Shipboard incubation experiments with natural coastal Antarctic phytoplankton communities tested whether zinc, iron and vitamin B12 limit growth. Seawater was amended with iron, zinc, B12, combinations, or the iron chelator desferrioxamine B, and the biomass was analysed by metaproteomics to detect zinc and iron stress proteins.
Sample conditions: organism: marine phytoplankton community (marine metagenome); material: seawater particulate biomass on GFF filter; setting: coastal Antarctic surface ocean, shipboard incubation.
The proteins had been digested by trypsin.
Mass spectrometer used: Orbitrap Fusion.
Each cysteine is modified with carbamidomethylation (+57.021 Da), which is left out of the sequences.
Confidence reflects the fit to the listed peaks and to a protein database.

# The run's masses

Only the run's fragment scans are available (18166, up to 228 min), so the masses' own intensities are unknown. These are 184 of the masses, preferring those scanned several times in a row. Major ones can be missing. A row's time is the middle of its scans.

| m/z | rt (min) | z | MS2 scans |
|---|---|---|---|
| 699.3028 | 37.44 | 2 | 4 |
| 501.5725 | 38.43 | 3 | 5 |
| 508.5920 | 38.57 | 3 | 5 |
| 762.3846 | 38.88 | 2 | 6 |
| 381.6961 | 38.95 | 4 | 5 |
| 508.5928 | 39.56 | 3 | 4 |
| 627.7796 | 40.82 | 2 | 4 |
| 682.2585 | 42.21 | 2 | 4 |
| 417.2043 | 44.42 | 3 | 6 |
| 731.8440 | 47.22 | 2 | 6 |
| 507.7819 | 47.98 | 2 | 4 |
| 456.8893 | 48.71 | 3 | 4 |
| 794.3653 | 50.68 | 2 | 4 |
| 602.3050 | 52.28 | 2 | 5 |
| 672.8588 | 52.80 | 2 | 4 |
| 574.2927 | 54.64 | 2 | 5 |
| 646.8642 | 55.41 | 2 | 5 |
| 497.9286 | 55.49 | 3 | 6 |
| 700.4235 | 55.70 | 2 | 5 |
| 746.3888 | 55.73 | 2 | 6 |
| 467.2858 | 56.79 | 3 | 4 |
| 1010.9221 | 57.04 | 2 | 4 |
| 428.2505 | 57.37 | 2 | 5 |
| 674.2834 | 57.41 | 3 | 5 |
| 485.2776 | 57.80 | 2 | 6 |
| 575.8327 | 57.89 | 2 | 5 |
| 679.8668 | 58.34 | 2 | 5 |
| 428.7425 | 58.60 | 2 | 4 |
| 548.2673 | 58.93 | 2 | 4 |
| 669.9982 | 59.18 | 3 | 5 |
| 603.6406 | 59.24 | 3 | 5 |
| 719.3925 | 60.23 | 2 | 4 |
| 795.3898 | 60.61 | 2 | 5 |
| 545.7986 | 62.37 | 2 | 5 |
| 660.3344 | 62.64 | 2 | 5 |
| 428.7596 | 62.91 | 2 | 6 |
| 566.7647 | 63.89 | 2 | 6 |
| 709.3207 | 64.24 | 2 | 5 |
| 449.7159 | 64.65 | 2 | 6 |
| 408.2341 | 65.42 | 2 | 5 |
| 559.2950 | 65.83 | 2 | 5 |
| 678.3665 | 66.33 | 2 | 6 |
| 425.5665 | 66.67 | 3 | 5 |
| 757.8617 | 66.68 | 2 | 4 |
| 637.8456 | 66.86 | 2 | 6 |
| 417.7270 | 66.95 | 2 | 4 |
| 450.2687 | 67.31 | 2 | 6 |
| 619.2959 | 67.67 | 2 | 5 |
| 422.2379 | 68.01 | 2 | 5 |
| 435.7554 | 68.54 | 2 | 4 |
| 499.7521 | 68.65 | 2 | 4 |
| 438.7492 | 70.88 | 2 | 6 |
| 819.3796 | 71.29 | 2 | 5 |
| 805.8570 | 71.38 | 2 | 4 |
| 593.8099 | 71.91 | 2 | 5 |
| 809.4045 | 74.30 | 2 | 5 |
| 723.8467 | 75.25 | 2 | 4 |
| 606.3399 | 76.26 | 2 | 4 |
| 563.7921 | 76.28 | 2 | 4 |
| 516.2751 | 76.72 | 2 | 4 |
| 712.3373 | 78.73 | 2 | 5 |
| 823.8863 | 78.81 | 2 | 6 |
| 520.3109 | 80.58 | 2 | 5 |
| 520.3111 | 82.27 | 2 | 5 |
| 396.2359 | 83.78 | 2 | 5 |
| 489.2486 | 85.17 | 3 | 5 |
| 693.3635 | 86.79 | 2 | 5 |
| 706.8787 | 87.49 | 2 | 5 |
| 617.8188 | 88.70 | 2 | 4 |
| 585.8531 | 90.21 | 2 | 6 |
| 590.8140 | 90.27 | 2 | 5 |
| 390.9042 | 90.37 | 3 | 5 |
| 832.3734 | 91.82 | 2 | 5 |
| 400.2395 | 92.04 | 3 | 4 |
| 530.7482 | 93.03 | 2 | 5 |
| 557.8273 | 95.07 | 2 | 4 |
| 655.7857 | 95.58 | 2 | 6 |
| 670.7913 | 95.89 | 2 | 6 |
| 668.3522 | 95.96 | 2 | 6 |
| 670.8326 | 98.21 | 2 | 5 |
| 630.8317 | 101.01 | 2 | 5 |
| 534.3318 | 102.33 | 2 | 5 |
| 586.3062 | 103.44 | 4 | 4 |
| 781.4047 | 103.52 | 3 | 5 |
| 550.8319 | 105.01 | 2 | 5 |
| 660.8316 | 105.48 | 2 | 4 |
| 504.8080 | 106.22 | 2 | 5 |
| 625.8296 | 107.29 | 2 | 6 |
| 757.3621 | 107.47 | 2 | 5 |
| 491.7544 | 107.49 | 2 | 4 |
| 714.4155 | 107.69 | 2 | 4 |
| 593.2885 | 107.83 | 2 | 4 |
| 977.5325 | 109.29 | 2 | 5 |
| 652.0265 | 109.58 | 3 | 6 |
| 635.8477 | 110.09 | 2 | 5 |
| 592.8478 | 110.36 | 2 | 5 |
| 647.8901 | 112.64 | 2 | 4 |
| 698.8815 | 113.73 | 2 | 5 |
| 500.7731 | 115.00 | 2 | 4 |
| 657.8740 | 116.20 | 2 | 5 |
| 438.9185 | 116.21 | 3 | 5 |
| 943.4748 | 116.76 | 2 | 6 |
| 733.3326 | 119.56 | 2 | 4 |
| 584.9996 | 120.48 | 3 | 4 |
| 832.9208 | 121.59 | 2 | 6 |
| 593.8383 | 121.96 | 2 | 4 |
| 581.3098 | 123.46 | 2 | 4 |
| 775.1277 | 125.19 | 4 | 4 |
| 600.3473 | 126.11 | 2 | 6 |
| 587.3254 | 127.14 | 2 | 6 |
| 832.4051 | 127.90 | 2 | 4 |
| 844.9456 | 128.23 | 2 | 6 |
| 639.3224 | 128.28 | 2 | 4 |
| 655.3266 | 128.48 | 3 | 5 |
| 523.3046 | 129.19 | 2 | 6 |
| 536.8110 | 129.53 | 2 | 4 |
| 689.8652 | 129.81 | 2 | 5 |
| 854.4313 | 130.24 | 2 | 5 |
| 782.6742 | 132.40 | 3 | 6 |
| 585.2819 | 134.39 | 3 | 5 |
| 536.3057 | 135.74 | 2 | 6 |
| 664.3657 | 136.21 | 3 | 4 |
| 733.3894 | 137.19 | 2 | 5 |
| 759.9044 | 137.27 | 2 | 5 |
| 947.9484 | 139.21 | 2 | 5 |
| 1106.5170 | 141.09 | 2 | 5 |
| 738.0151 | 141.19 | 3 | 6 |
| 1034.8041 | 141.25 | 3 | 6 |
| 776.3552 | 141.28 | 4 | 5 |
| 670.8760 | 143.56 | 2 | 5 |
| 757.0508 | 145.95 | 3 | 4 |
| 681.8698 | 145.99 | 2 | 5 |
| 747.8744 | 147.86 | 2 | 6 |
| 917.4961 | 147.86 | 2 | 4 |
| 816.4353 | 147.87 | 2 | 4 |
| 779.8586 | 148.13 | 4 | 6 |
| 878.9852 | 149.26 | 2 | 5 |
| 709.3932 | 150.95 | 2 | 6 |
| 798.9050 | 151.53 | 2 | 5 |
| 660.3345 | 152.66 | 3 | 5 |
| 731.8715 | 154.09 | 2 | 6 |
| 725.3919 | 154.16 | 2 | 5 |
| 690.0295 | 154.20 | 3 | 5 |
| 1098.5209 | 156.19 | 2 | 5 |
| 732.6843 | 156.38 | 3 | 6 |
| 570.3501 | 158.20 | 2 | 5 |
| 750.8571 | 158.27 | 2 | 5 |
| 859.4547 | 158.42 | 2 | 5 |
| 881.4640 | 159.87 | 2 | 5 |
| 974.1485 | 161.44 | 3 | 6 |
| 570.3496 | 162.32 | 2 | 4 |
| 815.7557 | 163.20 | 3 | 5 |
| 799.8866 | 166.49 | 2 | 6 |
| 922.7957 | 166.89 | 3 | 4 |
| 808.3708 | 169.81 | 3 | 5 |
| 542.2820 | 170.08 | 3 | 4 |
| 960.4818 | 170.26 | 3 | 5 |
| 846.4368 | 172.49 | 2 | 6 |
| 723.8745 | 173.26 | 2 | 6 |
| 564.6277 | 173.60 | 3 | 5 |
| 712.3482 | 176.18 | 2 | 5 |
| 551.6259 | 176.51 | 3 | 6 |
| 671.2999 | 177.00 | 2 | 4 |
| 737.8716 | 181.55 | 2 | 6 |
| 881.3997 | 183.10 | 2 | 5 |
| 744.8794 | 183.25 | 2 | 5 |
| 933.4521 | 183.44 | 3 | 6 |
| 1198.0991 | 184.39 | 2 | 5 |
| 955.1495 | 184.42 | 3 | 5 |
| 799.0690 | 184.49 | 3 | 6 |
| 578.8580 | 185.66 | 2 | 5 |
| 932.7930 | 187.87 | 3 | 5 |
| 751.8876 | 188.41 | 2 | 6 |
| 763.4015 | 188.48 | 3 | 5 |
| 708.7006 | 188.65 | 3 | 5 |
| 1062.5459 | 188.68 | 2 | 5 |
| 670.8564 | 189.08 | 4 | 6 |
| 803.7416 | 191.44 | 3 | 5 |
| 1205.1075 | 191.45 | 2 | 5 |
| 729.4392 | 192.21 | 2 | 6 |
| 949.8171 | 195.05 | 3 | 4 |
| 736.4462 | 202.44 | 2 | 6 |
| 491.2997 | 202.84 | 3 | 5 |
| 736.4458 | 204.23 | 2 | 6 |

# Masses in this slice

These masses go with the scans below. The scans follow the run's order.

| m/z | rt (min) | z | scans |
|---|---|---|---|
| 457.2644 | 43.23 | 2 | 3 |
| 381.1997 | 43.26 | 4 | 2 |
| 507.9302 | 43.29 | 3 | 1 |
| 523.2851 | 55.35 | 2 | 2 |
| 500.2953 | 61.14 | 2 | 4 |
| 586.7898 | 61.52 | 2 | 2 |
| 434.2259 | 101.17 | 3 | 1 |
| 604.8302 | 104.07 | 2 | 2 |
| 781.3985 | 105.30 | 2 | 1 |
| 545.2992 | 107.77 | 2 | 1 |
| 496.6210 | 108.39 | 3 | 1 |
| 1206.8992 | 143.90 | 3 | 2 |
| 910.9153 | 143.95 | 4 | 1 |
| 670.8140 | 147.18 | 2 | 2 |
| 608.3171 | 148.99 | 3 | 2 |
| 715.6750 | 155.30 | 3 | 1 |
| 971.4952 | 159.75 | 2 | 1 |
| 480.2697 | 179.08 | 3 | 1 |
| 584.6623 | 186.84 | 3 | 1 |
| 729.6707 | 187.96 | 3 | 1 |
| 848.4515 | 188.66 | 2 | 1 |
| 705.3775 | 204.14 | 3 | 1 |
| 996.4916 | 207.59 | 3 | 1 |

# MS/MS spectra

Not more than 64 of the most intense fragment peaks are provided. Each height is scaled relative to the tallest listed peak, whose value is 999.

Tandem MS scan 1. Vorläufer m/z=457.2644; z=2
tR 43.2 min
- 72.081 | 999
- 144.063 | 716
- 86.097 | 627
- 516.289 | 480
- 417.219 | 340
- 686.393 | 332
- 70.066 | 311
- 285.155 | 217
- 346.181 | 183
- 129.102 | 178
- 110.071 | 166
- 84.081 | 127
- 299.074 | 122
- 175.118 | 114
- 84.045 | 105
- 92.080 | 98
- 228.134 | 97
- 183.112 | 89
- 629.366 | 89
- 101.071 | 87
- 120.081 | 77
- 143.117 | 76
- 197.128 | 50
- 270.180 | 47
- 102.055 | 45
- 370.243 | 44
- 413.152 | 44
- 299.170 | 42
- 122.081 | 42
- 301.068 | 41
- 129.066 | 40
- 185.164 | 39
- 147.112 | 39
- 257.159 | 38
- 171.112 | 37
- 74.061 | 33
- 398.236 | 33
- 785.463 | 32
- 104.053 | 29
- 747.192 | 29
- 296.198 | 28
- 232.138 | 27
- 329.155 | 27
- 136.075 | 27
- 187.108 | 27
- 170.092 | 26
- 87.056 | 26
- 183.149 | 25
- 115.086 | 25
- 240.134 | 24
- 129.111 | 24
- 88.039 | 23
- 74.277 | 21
Candidate sequences:
- GAVGIVAGGGR 99%
Fragment annotation: 175.118 y1 +R; 232.138 y2 +G; 346.181 y4 +GG; 417.219 y5 +A; 516.289 y6 +V; 629.366 y7 +I; 686.393 y8 +G; 785.463 y9 +V; 129.066 b2 +GA; 228.134 b3 +V; 285.155 b4 +G; 398.236 b5 +I; 329.155 y4-NH3; 101.071 a2; 257.159 a4; 370.243 a5; 143.117 internal-AV-CO; 171.112 internal-AV; 270.180 internal-VGI; 72.081 imm V; 86.097 imm L/I

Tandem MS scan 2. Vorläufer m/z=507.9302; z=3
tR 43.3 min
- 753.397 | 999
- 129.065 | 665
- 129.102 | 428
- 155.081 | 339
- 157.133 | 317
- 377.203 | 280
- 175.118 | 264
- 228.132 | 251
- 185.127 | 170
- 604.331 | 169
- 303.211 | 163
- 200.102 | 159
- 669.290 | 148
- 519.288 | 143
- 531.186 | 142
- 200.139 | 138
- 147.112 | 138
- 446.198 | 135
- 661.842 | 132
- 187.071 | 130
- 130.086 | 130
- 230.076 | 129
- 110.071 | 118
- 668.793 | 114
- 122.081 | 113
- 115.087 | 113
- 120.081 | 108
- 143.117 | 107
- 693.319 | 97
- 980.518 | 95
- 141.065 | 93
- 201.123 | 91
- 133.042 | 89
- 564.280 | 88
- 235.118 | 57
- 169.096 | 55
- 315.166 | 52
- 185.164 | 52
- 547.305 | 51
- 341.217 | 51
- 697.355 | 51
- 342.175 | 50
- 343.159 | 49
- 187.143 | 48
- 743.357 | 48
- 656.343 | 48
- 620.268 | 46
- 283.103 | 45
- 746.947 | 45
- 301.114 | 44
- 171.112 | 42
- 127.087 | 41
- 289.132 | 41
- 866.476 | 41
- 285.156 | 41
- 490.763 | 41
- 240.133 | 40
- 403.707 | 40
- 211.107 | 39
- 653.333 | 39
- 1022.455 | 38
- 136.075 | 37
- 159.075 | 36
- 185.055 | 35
Candidate sequences:
- GAADGGLNIPHSEKR 99%
Fragment annotation: 175.118 y1 +R; 303.211 y2 +K; 519.288 y4 +SE; 656.343 y5 +H; 753.397 y6 +P; 377.203 y6 2+; 866.476 y7 +I; 980.518 y8 +N; 490.763 y8 2+; 547.305 y9 2+ +L; 604.331 y11 2+ +GG; 661.842 y12 2+ +D; 697.355 y13 2+ +A; 129.065 b2 +GA; 200.102 b3 +A; 653.333 y12-NH3 2+; 143.117 internal-GL-CO; 159.075 internal-AD-CO; 171.112 internal-GL; 187.071 internal-AD; 200.139 internal-LN-CO; 228.132 internal-LN; 230.076 internal-DGG; 235.118 internal-PH; 285.156 internal-GLN; 301.114 internal-ADGG; 341.217 internal-LNI; 342.175 internal-GGLN; 343.159 internal-DGGL; 110.071 imm H

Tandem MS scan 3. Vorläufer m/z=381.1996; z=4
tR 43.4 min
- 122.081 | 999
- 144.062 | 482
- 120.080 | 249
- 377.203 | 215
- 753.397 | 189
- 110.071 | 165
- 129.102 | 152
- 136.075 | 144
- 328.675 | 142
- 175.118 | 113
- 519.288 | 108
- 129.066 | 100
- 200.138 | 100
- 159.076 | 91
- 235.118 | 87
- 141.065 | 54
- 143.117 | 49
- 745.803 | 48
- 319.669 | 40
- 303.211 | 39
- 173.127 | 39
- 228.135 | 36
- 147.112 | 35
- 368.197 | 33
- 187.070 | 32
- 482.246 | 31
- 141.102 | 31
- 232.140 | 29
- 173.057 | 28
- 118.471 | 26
The same neutral mass as scan 2, in a different charge state and at about the same time. The peaks in common include that scan's b2, y1, y2, y4, y6 and y6 2+.
Candidate sequences:
- GAADGGLNIPHSEKR 90%
Fragment annotation: 175.118 y1 +R; 303.211 y2 +K; 519.288 y4 +SE; 328.675 y5 2+ +H; 753.397 y6 +P; 377.203 y6 2+; 129.066 b2 +GA; 319.669 y5-H2O 2+; 368.197 y6-H2O 2+; 482.246 y8-NH3 2+; 228.135 internal-GGL; 110.071 imm H

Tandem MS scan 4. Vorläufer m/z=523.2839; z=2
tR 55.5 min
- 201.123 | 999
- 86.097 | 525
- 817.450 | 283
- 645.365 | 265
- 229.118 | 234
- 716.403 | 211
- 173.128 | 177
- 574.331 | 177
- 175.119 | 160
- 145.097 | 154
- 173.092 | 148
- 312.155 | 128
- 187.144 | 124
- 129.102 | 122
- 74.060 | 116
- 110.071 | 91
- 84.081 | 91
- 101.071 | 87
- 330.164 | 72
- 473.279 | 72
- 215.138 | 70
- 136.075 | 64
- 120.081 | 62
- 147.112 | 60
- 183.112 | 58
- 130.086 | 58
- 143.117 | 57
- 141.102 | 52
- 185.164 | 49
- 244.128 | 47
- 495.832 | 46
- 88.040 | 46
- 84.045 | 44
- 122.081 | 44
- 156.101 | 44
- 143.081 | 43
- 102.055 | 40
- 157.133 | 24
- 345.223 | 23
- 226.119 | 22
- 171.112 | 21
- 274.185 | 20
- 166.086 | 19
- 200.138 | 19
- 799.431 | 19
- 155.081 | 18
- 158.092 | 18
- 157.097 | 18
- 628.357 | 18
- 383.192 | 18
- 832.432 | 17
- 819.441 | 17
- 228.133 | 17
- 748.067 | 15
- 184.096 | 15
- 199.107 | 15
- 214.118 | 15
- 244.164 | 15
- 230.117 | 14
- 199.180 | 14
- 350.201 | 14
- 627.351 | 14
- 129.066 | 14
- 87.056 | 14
Candidate sequences:
- DITAATQAVR 99%
Fragment annotation: 175.119 y1 +R; 274.185 y2 +V; 345.223 y3 +A; 473.279 y4 +Q; 574.331 y5 +T; 645.365 y6 +A; 716.403 y7 +A; 817.450 y8 +T; 229.118 b2 +DI; 330.164 b3 +T; 158.092 y1-NH3; 627.351 y6-H2O; 799.431 y8-H2O; 312.155 b3-H2O; 383.192 b4-H2O; 88.040 a1; 201.123 a2; 143.081 internal-AA; 143.117 internal-AV-CO; 145.097 internal-TA-CO; 155.081 internal-TA-H2O; 171.112 internal-AV; 173.092 internal-TA; 187.144 internal-IT-CO; 215.138 internal-IT; 226.119 internal-TAA-H2O; 244.128 internal-TAA; 74.060 imm T; 84.045 imm Q-NH3; 86.097 imm L/I; 101.071 imm Q

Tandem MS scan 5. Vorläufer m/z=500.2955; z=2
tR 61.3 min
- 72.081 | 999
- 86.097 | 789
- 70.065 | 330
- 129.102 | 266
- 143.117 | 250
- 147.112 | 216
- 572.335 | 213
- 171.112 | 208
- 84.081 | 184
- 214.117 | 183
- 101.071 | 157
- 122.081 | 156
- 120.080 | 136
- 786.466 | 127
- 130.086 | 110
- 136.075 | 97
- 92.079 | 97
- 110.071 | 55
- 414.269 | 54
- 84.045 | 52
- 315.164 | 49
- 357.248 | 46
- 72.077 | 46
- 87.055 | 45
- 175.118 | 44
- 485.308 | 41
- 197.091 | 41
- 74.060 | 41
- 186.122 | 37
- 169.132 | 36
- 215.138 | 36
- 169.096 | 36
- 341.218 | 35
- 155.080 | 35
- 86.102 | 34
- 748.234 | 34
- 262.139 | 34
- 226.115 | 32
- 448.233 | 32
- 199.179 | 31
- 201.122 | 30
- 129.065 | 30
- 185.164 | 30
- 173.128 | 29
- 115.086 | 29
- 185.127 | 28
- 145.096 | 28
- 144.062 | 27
Candidate sequences:
- VNTISAGPLK 99%
Fragment annotation: 147.112 y1 +K; 357.248 y3 +PL; 414.269 y4 +G; 485.308 y5 +A; 572.335 y6 +S; 786.466 y8 +TI; 214.117 b2 +VN; 315.164 b3 +T; 129.102 y1-H2O; 130.086 y1-NH3; 197.091 b2-NH3; 186.122 a2; 101.071 internal-AG-CO; 129.065 internal-AG; 155.080 internal-GP; 173.128 internal-IS-CO; 201.122 internal-IS; 215.138 internal-TI; 70.065 imm P; 72.081 imm V; 74.060 imm T; 84.081 imm K-NH3; 86.097 imm L/I; 87.055 imm N

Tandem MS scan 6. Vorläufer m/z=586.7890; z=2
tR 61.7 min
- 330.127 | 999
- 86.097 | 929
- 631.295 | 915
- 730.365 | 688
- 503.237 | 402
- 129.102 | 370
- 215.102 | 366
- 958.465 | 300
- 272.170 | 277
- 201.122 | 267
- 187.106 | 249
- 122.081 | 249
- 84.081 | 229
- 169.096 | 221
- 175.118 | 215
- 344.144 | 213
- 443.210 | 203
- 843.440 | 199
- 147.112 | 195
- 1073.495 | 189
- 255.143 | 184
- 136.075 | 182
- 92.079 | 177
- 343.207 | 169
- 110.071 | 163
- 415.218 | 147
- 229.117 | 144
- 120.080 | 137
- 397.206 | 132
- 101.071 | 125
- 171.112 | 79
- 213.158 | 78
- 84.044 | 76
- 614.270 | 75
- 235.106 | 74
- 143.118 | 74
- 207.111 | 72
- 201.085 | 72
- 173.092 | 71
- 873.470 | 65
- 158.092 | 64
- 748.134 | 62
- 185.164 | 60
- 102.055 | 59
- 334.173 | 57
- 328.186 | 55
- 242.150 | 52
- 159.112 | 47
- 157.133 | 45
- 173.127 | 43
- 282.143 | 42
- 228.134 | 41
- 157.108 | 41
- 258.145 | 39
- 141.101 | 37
Candidate sequences:
- VDDLVQCAPR 99%
Fragment annotation: 175.118 y1 +R; 272.170 y2 +P; 343.207 y3 +A; 503.237 y4 +C; 631.295 y5 +Q; 730.365 y6 +V; 843.440 y7 +L; 958.465 y8 +D; 1073.495 y9 +D; 215.102 b2 +VD; 330.127 b3 +D; 443.210 b4 +L; 157.108 y1-H2O; 158.092 y1-NH3; 255.143 y2-NH3; 614.270 y5-NH3; 187.106 a2; 415.218 a4; 141.101 internal-AP-CO; 169.096 internal-AP; 185.164 internal-LV-CO; 201.122 internal-DL-CO; 213.158 internal-LV; 228.134 internal-VQ; 229.117 internal-DL; 328.186 internal-DLV; 344.144 internal-DDL; 84.044 imm Q-NH3; 86.097 imm L/I; 101.071 imm Q

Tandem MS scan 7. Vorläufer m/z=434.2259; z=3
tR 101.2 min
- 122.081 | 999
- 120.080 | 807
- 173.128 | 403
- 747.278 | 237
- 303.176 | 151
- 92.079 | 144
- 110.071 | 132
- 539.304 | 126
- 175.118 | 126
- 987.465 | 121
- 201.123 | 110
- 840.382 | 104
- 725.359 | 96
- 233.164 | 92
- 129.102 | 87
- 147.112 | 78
Candidate sequences:
- ISIFDADHVGAR 99%
Fragment annotation: 175.118 y1 +R; 303.176 y3 +GA; 539.304 y5 +HV; 725.359 y7 +AD; 840.382 y8 +D; 987.465 y9 +F; 201.123 b2 +IS; 173.128 a2; 110.071 imm H; 120.080 imm F

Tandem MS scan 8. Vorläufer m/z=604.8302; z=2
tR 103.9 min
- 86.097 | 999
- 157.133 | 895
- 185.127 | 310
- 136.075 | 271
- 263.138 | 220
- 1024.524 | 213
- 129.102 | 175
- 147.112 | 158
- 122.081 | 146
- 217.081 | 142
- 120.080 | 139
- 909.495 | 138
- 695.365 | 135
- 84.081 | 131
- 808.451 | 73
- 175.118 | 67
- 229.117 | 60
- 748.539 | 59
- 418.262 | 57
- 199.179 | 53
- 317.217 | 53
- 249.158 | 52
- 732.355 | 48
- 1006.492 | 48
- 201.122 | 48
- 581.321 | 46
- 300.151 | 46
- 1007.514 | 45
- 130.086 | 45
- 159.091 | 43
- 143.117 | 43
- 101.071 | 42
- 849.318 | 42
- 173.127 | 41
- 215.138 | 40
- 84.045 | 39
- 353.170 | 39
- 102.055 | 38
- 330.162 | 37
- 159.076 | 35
Candidate sequences:
- ALDTLNYSAIK 99%
Fragment annotation: 147.112 y1 +K; 418.262 y4 +SAI; 581.321 y5 +Y; 695.365 y6 +N; 808.451 y7 +L; 909.495 y8 +T; 1024.524 y9 +D; 185.127 b2 +AL; 300.151 b3 +D; 129.102 y1-H2O; 130.086 y1-NH3; 157.133 a2; 159.076 internal-SA; 201.122 internal-LD-CO; 215.138 internal-TL; 217.081 internal-DT; 229.117 internal-LD; 330.162 internal-LDT; 84.081 imm K-NH3; 86.097 imm L/I; 136.075 imm Y

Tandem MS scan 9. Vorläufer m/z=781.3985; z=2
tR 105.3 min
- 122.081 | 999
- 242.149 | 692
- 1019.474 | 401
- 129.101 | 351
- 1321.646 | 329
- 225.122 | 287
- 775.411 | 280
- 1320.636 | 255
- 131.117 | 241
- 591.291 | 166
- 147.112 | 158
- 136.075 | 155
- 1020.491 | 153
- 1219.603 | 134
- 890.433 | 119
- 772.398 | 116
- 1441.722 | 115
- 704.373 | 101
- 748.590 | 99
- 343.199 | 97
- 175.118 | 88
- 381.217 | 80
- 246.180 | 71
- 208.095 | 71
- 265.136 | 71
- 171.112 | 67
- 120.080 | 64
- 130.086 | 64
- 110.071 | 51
Candidate sequences:
- IQTTVEDAINACVK 99%
Fragment annotation: 147.112 y1 +K; 246.180 y2 +V; 591.291 y5 +NAC; 704.373 y6 +I; 775.411 y7 +A; 890.433 y8 +D; 1019.474 y9 +E; 1219.603 y11 +TV; 1320.636 y12 +T; 242.149 b2 +IQ; 343.199 b3 +T; 129.101 y1-H2O; 130.086 y1-NH3; 225.122 b2-NH3; 772.398 precursor-H2O 2+; 1321.646 y12 isotope

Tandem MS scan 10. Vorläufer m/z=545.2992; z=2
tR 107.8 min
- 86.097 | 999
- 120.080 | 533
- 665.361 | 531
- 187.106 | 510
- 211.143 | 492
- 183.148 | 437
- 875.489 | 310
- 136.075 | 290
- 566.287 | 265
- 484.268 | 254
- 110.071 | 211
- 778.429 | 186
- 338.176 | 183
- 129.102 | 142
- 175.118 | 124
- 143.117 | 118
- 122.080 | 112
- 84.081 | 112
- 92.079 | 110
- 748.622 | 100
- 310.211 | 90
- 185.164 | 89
Candidate sequences: no reliable match

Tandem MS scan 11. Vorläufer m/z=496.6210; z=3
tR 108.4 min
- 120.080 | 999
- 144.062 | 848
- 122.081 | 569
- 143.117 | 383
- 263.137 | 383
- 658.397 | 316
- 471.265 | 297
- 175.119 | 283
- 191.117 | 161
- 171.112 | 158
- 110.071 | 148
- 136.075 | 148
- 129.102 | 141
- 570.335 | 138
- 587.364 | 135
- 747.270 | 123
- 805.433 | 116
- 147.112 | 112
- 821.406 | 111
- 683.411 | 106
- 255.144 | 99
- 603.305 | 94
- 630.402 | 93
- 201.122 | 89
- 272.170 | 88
Candidate sequences:
- RVFLAAM[+15.9949]LVAQPR 99%
Fragment annotation: 175.119 y1 +R; 272.170 y2 +P; 471.265 y4 +AQ; 570.335 y5 +V; 683.411 y6 +L; 587.364 b5; 658.397 b6 +A; 805.433 b7 +M[+15.9949]; 255.144 y2-NH3; 120.080 b2-NH3 2+; 630.402 a6; 143.117 internal-VA-CO; 171.112 internal-VA

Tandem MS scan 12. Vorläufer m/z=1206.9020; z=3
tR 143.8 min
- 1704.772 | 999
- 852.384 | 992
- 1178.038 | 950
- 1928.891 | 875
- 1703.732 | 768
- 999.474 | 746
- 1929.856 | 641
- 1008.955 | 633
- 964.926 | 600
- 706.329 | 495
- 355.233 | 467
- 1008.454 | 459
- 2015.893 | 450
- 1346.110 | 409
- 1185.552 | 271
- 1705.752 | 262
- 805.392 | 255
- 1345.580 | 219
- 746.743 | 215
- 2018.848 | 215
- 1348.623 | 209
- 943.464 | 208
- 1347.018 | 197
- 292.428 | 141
Candidate sequences:
- ILQASTSEVYGDPEISPQPEEYWGHVNCTGVR 90%
Fragment annotation: 706.329 y6; 805.392 y7 +V; 999.474 y9 +GH; 1185.552 y10 +W; 1348.623 y11 +Y; 1703.732 y14 +PEE; 852.384 y14 2+; 1928.891 y16 +PQ; 964.926 y16 2+; 2015.893 y17 +S; 1008.454 y17 2+; 1178.038 y20 2+ +PEI; 1345.580 y23 2+ +YGD; 355.233 b3 +ILQ; 1008.955 y17 2+ isotope

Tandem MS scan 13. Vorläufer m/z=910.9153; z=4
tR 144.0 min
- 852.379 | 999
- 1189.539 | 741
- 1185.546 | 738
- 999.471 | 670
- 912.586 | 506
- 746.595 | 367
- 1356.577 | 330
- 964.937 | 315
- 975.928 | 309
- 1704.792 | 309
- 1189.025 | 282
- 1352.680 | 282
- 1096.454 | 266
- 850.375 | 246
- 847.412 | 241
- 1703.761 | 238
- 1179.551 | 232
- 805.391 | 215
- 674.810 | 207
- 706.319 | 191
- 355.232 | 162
Candidate sequences:
- ILQASTSEVYGDPEISPQPEEYWGHVNCTGVR + a sodium ion in place of a proton (+21.982 Da) (site open) 40%
Fragment annotation: 706.319 y6; 805.391 y7 +V; 999.471 y9 +GH; 1185.546 y10 +W; 674.810 y11 2+ +Y; 1703.761 y14 +PEE; 852.379 y14 2+; 964.937 y16 2+ +PQ; 1189.025 y20 2+; 850.375 y22 3+ +GD; 1356.577 y23 2+ +Y; 355.232 b3 +ILQ

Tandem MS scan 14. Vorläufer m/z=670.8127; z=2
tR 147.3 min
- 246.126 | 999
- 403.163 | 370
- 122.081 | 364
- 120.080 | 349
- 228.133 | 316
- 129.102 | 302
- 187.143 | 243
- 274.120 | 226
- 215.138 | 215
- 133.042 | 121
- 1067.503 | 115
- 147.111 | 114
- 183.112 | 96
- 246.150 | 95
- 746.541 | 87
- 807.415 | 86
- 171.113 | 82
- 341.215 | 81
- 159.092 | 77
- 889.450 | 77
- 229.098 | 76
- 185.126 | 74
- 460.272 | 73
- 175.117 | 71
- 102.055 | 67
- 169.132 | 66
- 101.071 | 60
Candidate sequences:
- CLEMFAEIAEK 98%
Fragment annotation: 147.111 y1 +K; 460.272 y4 +IAE; 807.415 y7 +FAE; 1067.503 y9 +EM; 274.120 b2 +CL; 403.163 b3 +E; 129.102 y1-H2O; 133.042 a1; 246.126 a2; 185.126 internal-IA; 102.055 imm E; 120.080 imm F

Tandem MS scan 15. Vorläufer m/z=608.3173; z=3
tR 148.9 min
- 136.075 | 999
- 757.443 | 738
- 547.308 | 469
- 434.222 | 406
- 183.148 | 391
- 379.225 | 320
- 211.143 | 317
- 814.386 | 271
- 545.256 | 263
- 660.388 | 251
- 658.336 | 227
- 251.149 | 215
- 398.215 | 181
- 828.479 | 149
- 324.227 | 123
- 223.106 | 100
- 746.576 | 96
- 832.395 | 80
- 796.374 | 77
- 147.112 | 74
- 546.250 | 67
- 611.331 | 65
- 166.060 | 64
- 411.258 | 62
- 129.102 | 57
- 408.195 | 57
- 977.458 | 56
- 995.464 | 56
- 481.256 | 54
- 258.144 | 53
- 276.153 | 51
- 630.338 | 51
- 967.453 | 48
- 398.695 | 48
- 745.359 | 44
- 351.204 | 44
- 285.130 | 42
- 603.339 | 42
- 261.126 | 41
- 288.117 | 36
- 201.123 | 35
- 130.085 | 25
Candidate sequences:
- IHFM[+15.9949]LSSYAPIISAEK 99%
Fragment annotation: 147.112 y1 +K; 276.153 y2 +E; 434.222 y4 +SA; 547.308 y5 +I; 660.388 y6 +I; 757.443 y7 +P; 379.225 y7 2+; 828.479 y8 +A; 251.149 b2 +IH; 398.215 b3 +F; 545.256 b4 +M[+15.9949]; 658.336 b5 +L; 745.359 b6 +S; 832.395 b7 +S; 995.464 b8 +Y; 129.102 y1-H2O; 130.085 y1-NH3; 258.144 y2-H2O; 481.256 b4-CH4SO; 814.386 b7-H2O; 977.458 b8-H2O; 630.338 a5; 183.148 internal-PI-CO; 201.123 internal-LS; 211.143 internal-PI; 261.126 internal-M[+15.9949]L; 288.117 internal-SAE; 324.227 internal-PII; 408.195 internal-FM[+15.9949]L; 411.258 internal-PIIS; 136.075 imm Y

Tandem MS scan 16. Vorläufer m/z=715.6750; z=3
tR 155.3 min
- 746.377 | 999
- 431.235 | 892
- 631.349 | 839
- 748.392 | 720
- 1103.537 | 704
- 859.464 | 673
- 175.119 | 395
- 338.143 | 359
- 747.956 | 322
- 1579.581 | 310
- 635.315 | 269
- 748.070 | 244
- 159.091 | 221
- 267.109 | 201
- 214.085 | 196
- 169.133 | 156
Candidate sequences:
- EHAPSLIFM[+15.9949]DEIDSIGAQR 90%
Fragment annotation: 175.119 y1 +R; 431.235 y4 +GAQ; 631.349 y6 +SI; 746.377 y7 +D; 859.464 y8 +I; 1103.537 y10 +DE; 267.109 b2 +EH; 338.143 b3 +A; 635.315 b6 +PSL; 748.392 b7 +I

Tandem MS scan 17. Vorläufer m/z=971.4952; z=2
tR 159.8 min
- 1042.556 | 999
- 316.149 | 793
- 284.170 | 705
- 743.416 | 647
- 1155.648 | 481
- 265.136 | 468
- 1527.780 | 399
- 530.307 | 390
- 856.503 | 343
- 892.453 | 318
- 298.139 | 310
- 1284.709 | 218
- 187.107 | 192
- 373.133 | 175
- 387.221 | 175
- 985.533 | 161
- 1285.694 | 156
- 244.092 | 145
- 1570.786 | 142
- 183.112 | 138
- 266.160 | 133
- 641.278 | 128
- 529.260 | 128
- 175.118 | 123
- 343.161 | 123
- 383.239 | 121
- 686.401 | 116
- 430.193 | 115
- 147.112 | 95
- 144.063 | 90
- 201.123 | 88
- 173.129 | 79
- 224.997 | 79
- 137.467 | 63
Candidate sequences:
- VTDVNEELGEIGGVFVHK 99%
Fragment annotation: 147.112 y1 +K; 284.170 y2 +H; 383.239 y3 +V; 530.307 y4 +F; 686.401 y6 +GV; 743.416 y7 +G; 856.503 y8 +I; 985.533 y9 +E; 1042.556 y10 +G; 1155.648 y11 +L; 1284.709 y12 +E; 1527.780 y14 +NE; 201.123 b2 +VT; 316.149 b3 +D; 529.260 b5 +VN; 266.160 y2-H2O; 183.112 b2-H2O; 298.139 b3-H2O; 641.278 b6-NH3; 173.129 a2; 244.092 internal-NE; 343.161 internal-VNE; 373.133 internal-NEE; 430.193 internal-TDVN

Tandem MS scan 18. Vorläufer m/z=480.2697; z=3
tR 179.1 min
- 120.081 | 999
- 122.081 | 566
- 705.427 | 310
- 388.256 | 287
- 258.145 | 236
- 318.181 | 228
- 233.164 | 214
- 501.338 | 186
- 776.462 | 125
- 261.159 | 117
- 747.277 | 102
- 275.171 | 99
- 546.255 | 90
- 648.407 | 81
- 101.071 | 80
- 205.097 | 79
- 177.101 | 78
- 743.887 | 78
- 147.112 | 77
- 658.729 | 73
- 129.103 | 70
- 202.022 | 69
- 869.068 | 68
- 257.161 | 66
Candidate sequences:
- FLDTSVAGFLLQK 99%
Fragment annotation: 147.112 y1 +K; 275.171 y2 +Q; 388.256 y3 +L; 501.338 y4 +L; 648.407 y5 +F; 705.427 y6 +G; 776.462 y7 +A; 261.159 b2 +FL; 129.103 y1-H2O; 257.161 y2-H2O; 258.145 y2-NH3; 546.255 b5-H2O; 233.164 a2; 177.101 internal-GF-CO; 205.097 internal-GF; 318.181 internal-GFL; 101.071 imm Q; 120.081 imm F

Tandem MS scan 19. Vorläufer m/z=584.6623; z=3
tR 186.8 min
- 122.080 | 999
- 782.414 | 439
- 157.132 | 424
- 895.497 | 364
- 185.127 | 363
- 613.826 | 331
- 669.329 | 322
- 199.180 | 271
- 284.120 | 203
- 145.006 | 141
Candidate sequences:
- LALLDPAYLLEVEHR 90%
Fragment annotation: 669.329 y5; 782.414 y6 +L; 895.497 y7 +L; 613.826 y10 2+ +PAY; 185.127 b2 +LA; 157.132 a2

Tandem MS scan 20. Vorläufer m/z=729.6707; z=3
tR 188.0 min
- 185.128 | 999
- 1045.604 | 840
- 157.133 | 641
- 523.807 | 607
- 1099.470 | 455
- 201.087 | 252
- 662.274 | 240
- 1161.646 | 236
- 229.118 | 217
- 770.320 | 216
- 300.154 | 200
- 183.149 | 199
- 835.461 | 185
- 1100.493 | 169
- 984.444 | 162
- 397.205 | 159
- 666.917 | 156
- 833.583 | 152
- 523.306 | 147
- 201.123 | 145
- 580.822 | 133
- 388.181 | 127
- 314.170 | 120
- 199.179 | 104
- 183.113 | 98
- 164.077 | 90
Candidate sequences:
- QAFDEAIAELDTLDEESYK 90%
Fragment annotation: 397.205 y3 +SYK; 770.320 y6 +DEE; 984.444 y8 +TL; 1099.470 y9 +D; 662.274 b6

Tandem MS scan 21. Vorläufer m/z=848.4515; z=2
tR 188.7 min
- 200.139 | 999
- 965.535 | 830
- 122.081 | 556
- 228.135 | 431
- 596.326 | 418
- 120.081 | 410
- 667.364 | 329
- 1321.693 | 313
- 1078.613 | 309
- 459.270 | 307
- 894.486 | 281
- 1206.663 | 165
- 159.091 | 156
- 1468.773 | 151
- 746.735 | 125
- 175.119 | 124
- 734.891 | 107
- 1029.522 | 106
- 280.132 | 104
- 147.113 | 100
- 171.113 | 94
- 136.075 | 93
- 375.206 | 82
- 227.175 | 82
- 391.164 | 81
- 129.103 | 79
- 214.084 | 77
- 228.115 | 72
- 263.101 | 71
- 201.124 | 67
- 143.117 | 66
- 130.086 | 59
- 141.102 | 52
Candidate sequences:
- NIFDQIANLAHGVQR 99%
Fragment annotation: 175.119 y1 +R; 459.270 y4 +GVQ; 596.326 y5 +H; 667.364 y6 +A; 894.486 y8 +NL; 965.535 y9 +A; 1078.613 y10 +I; 1206.663 y11 +Q; 1321.693 y12 +D; 1468.773 y13 +F; 734.891 y13 2+; 228.135 b2 +NI; 375.206 b3 +F; 1029.522 b9; 200.139 a2; 263.101 internal-FD; 391.164 internal-FDQ; 120.081 imm F

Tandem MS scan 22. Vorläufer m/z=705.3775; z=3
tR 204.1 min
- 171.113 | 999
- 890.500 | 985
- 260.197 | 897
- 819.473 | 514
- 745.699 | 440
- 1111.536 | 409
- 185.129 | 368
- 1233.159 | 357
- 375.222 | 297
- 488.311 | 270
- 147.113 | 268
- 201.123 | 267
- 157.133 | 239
Candidate sequences:
- GLSDTVASHTAALALSMLDLK 90%
Fragment annotation: 147.113 y1 +K; 260.197 y2 +L; 375.222 y3 +D; 488.311 y4 +L; 819.473 y7 +LSM; 890.500 y8 +A; 171.113 b2 +GL; 1111.536 b12; 157.133 internal-AL-CO; 185.129 internal-AL; 201.123 internal-LS

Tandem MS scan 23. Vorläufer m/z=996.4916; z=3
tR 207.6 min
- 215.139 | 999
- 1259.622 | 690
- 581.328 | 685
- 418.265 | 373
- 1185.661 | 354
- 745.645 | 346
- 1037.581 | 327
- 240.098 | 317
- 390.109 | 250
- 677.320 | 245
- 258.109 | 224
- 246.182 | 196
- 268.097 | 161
Candidate sequences:
- TLEQACNDVLDKADTEFTEILYTAVK 60%
Fragment annotation: 246.182 y2 +VK; 418.265 y4 +TA; 581.328 y5 +Y; 1037.581 y9; 215.139 b2 +TL; 240.098 internal-EQ-H2O; 258.109 internal-EQ; 390.109 internal-CND

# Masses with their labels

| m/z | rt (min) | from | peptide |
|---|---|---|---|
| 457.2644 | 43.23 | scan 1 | GAVGIVAGGGR |
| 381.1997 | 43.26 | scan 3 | GAADGGLNIPHSEKR |
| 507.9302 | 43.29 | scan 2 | GAADGGLNIPHSEKR |
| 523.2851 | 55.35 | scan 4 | DITAATQAVR |
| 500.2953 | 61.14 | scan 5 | VNTISAGPLK |
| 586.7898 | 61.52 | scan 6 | VDDLVQCAPR |
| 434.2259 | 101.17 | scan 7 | ISIFDADHVGAR |
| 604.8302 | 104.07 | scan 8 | ALDTLNYSAIK |
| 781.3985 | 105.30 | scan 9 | IQTTVEDAINACVK |
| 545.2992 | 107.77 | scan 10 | unknown |
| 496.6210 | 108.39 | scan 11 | RVFLAAM[+15.9949]LVAQPR |
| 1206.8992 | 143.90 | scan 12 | ILQASTSEVYGDPEISPQPEEYWGHVNCTGVR |
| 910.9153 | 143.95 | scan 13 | ILQASTSEVYGDPEISPQPEEYWGHVNCTGVR + a sodium ion in place of a proton (+21.982 Da) (site open) (only a guess) |
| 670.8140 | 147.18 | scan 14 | CLEMFAEIAEK |
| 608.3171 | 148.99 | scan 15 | IHFM[+15.9949]LSSYAPIISAEK |
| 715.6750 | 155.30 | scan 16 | EHAPSLIFM[+15.9949]DEIDSIGAQR |
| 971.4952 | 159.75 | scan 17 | VTDVNEELGEIGGVFVHK |
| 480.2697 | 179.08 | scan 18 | FLDTSVAGFLLQK |
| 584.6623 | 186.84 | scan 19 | LALLDPAYLLEVEHR |
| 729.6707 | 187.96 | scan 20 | QAFDEAIAELDTLDEESYK |
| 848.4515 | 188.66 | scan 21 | NIFDQIANLAHGVQR |
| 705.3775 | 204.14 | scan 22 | GLSDTVASHTAALALSMLDLK |
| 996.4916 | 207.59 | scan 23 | TLEQACNDVLDKADTEFTEILYTAVK (uncertain) |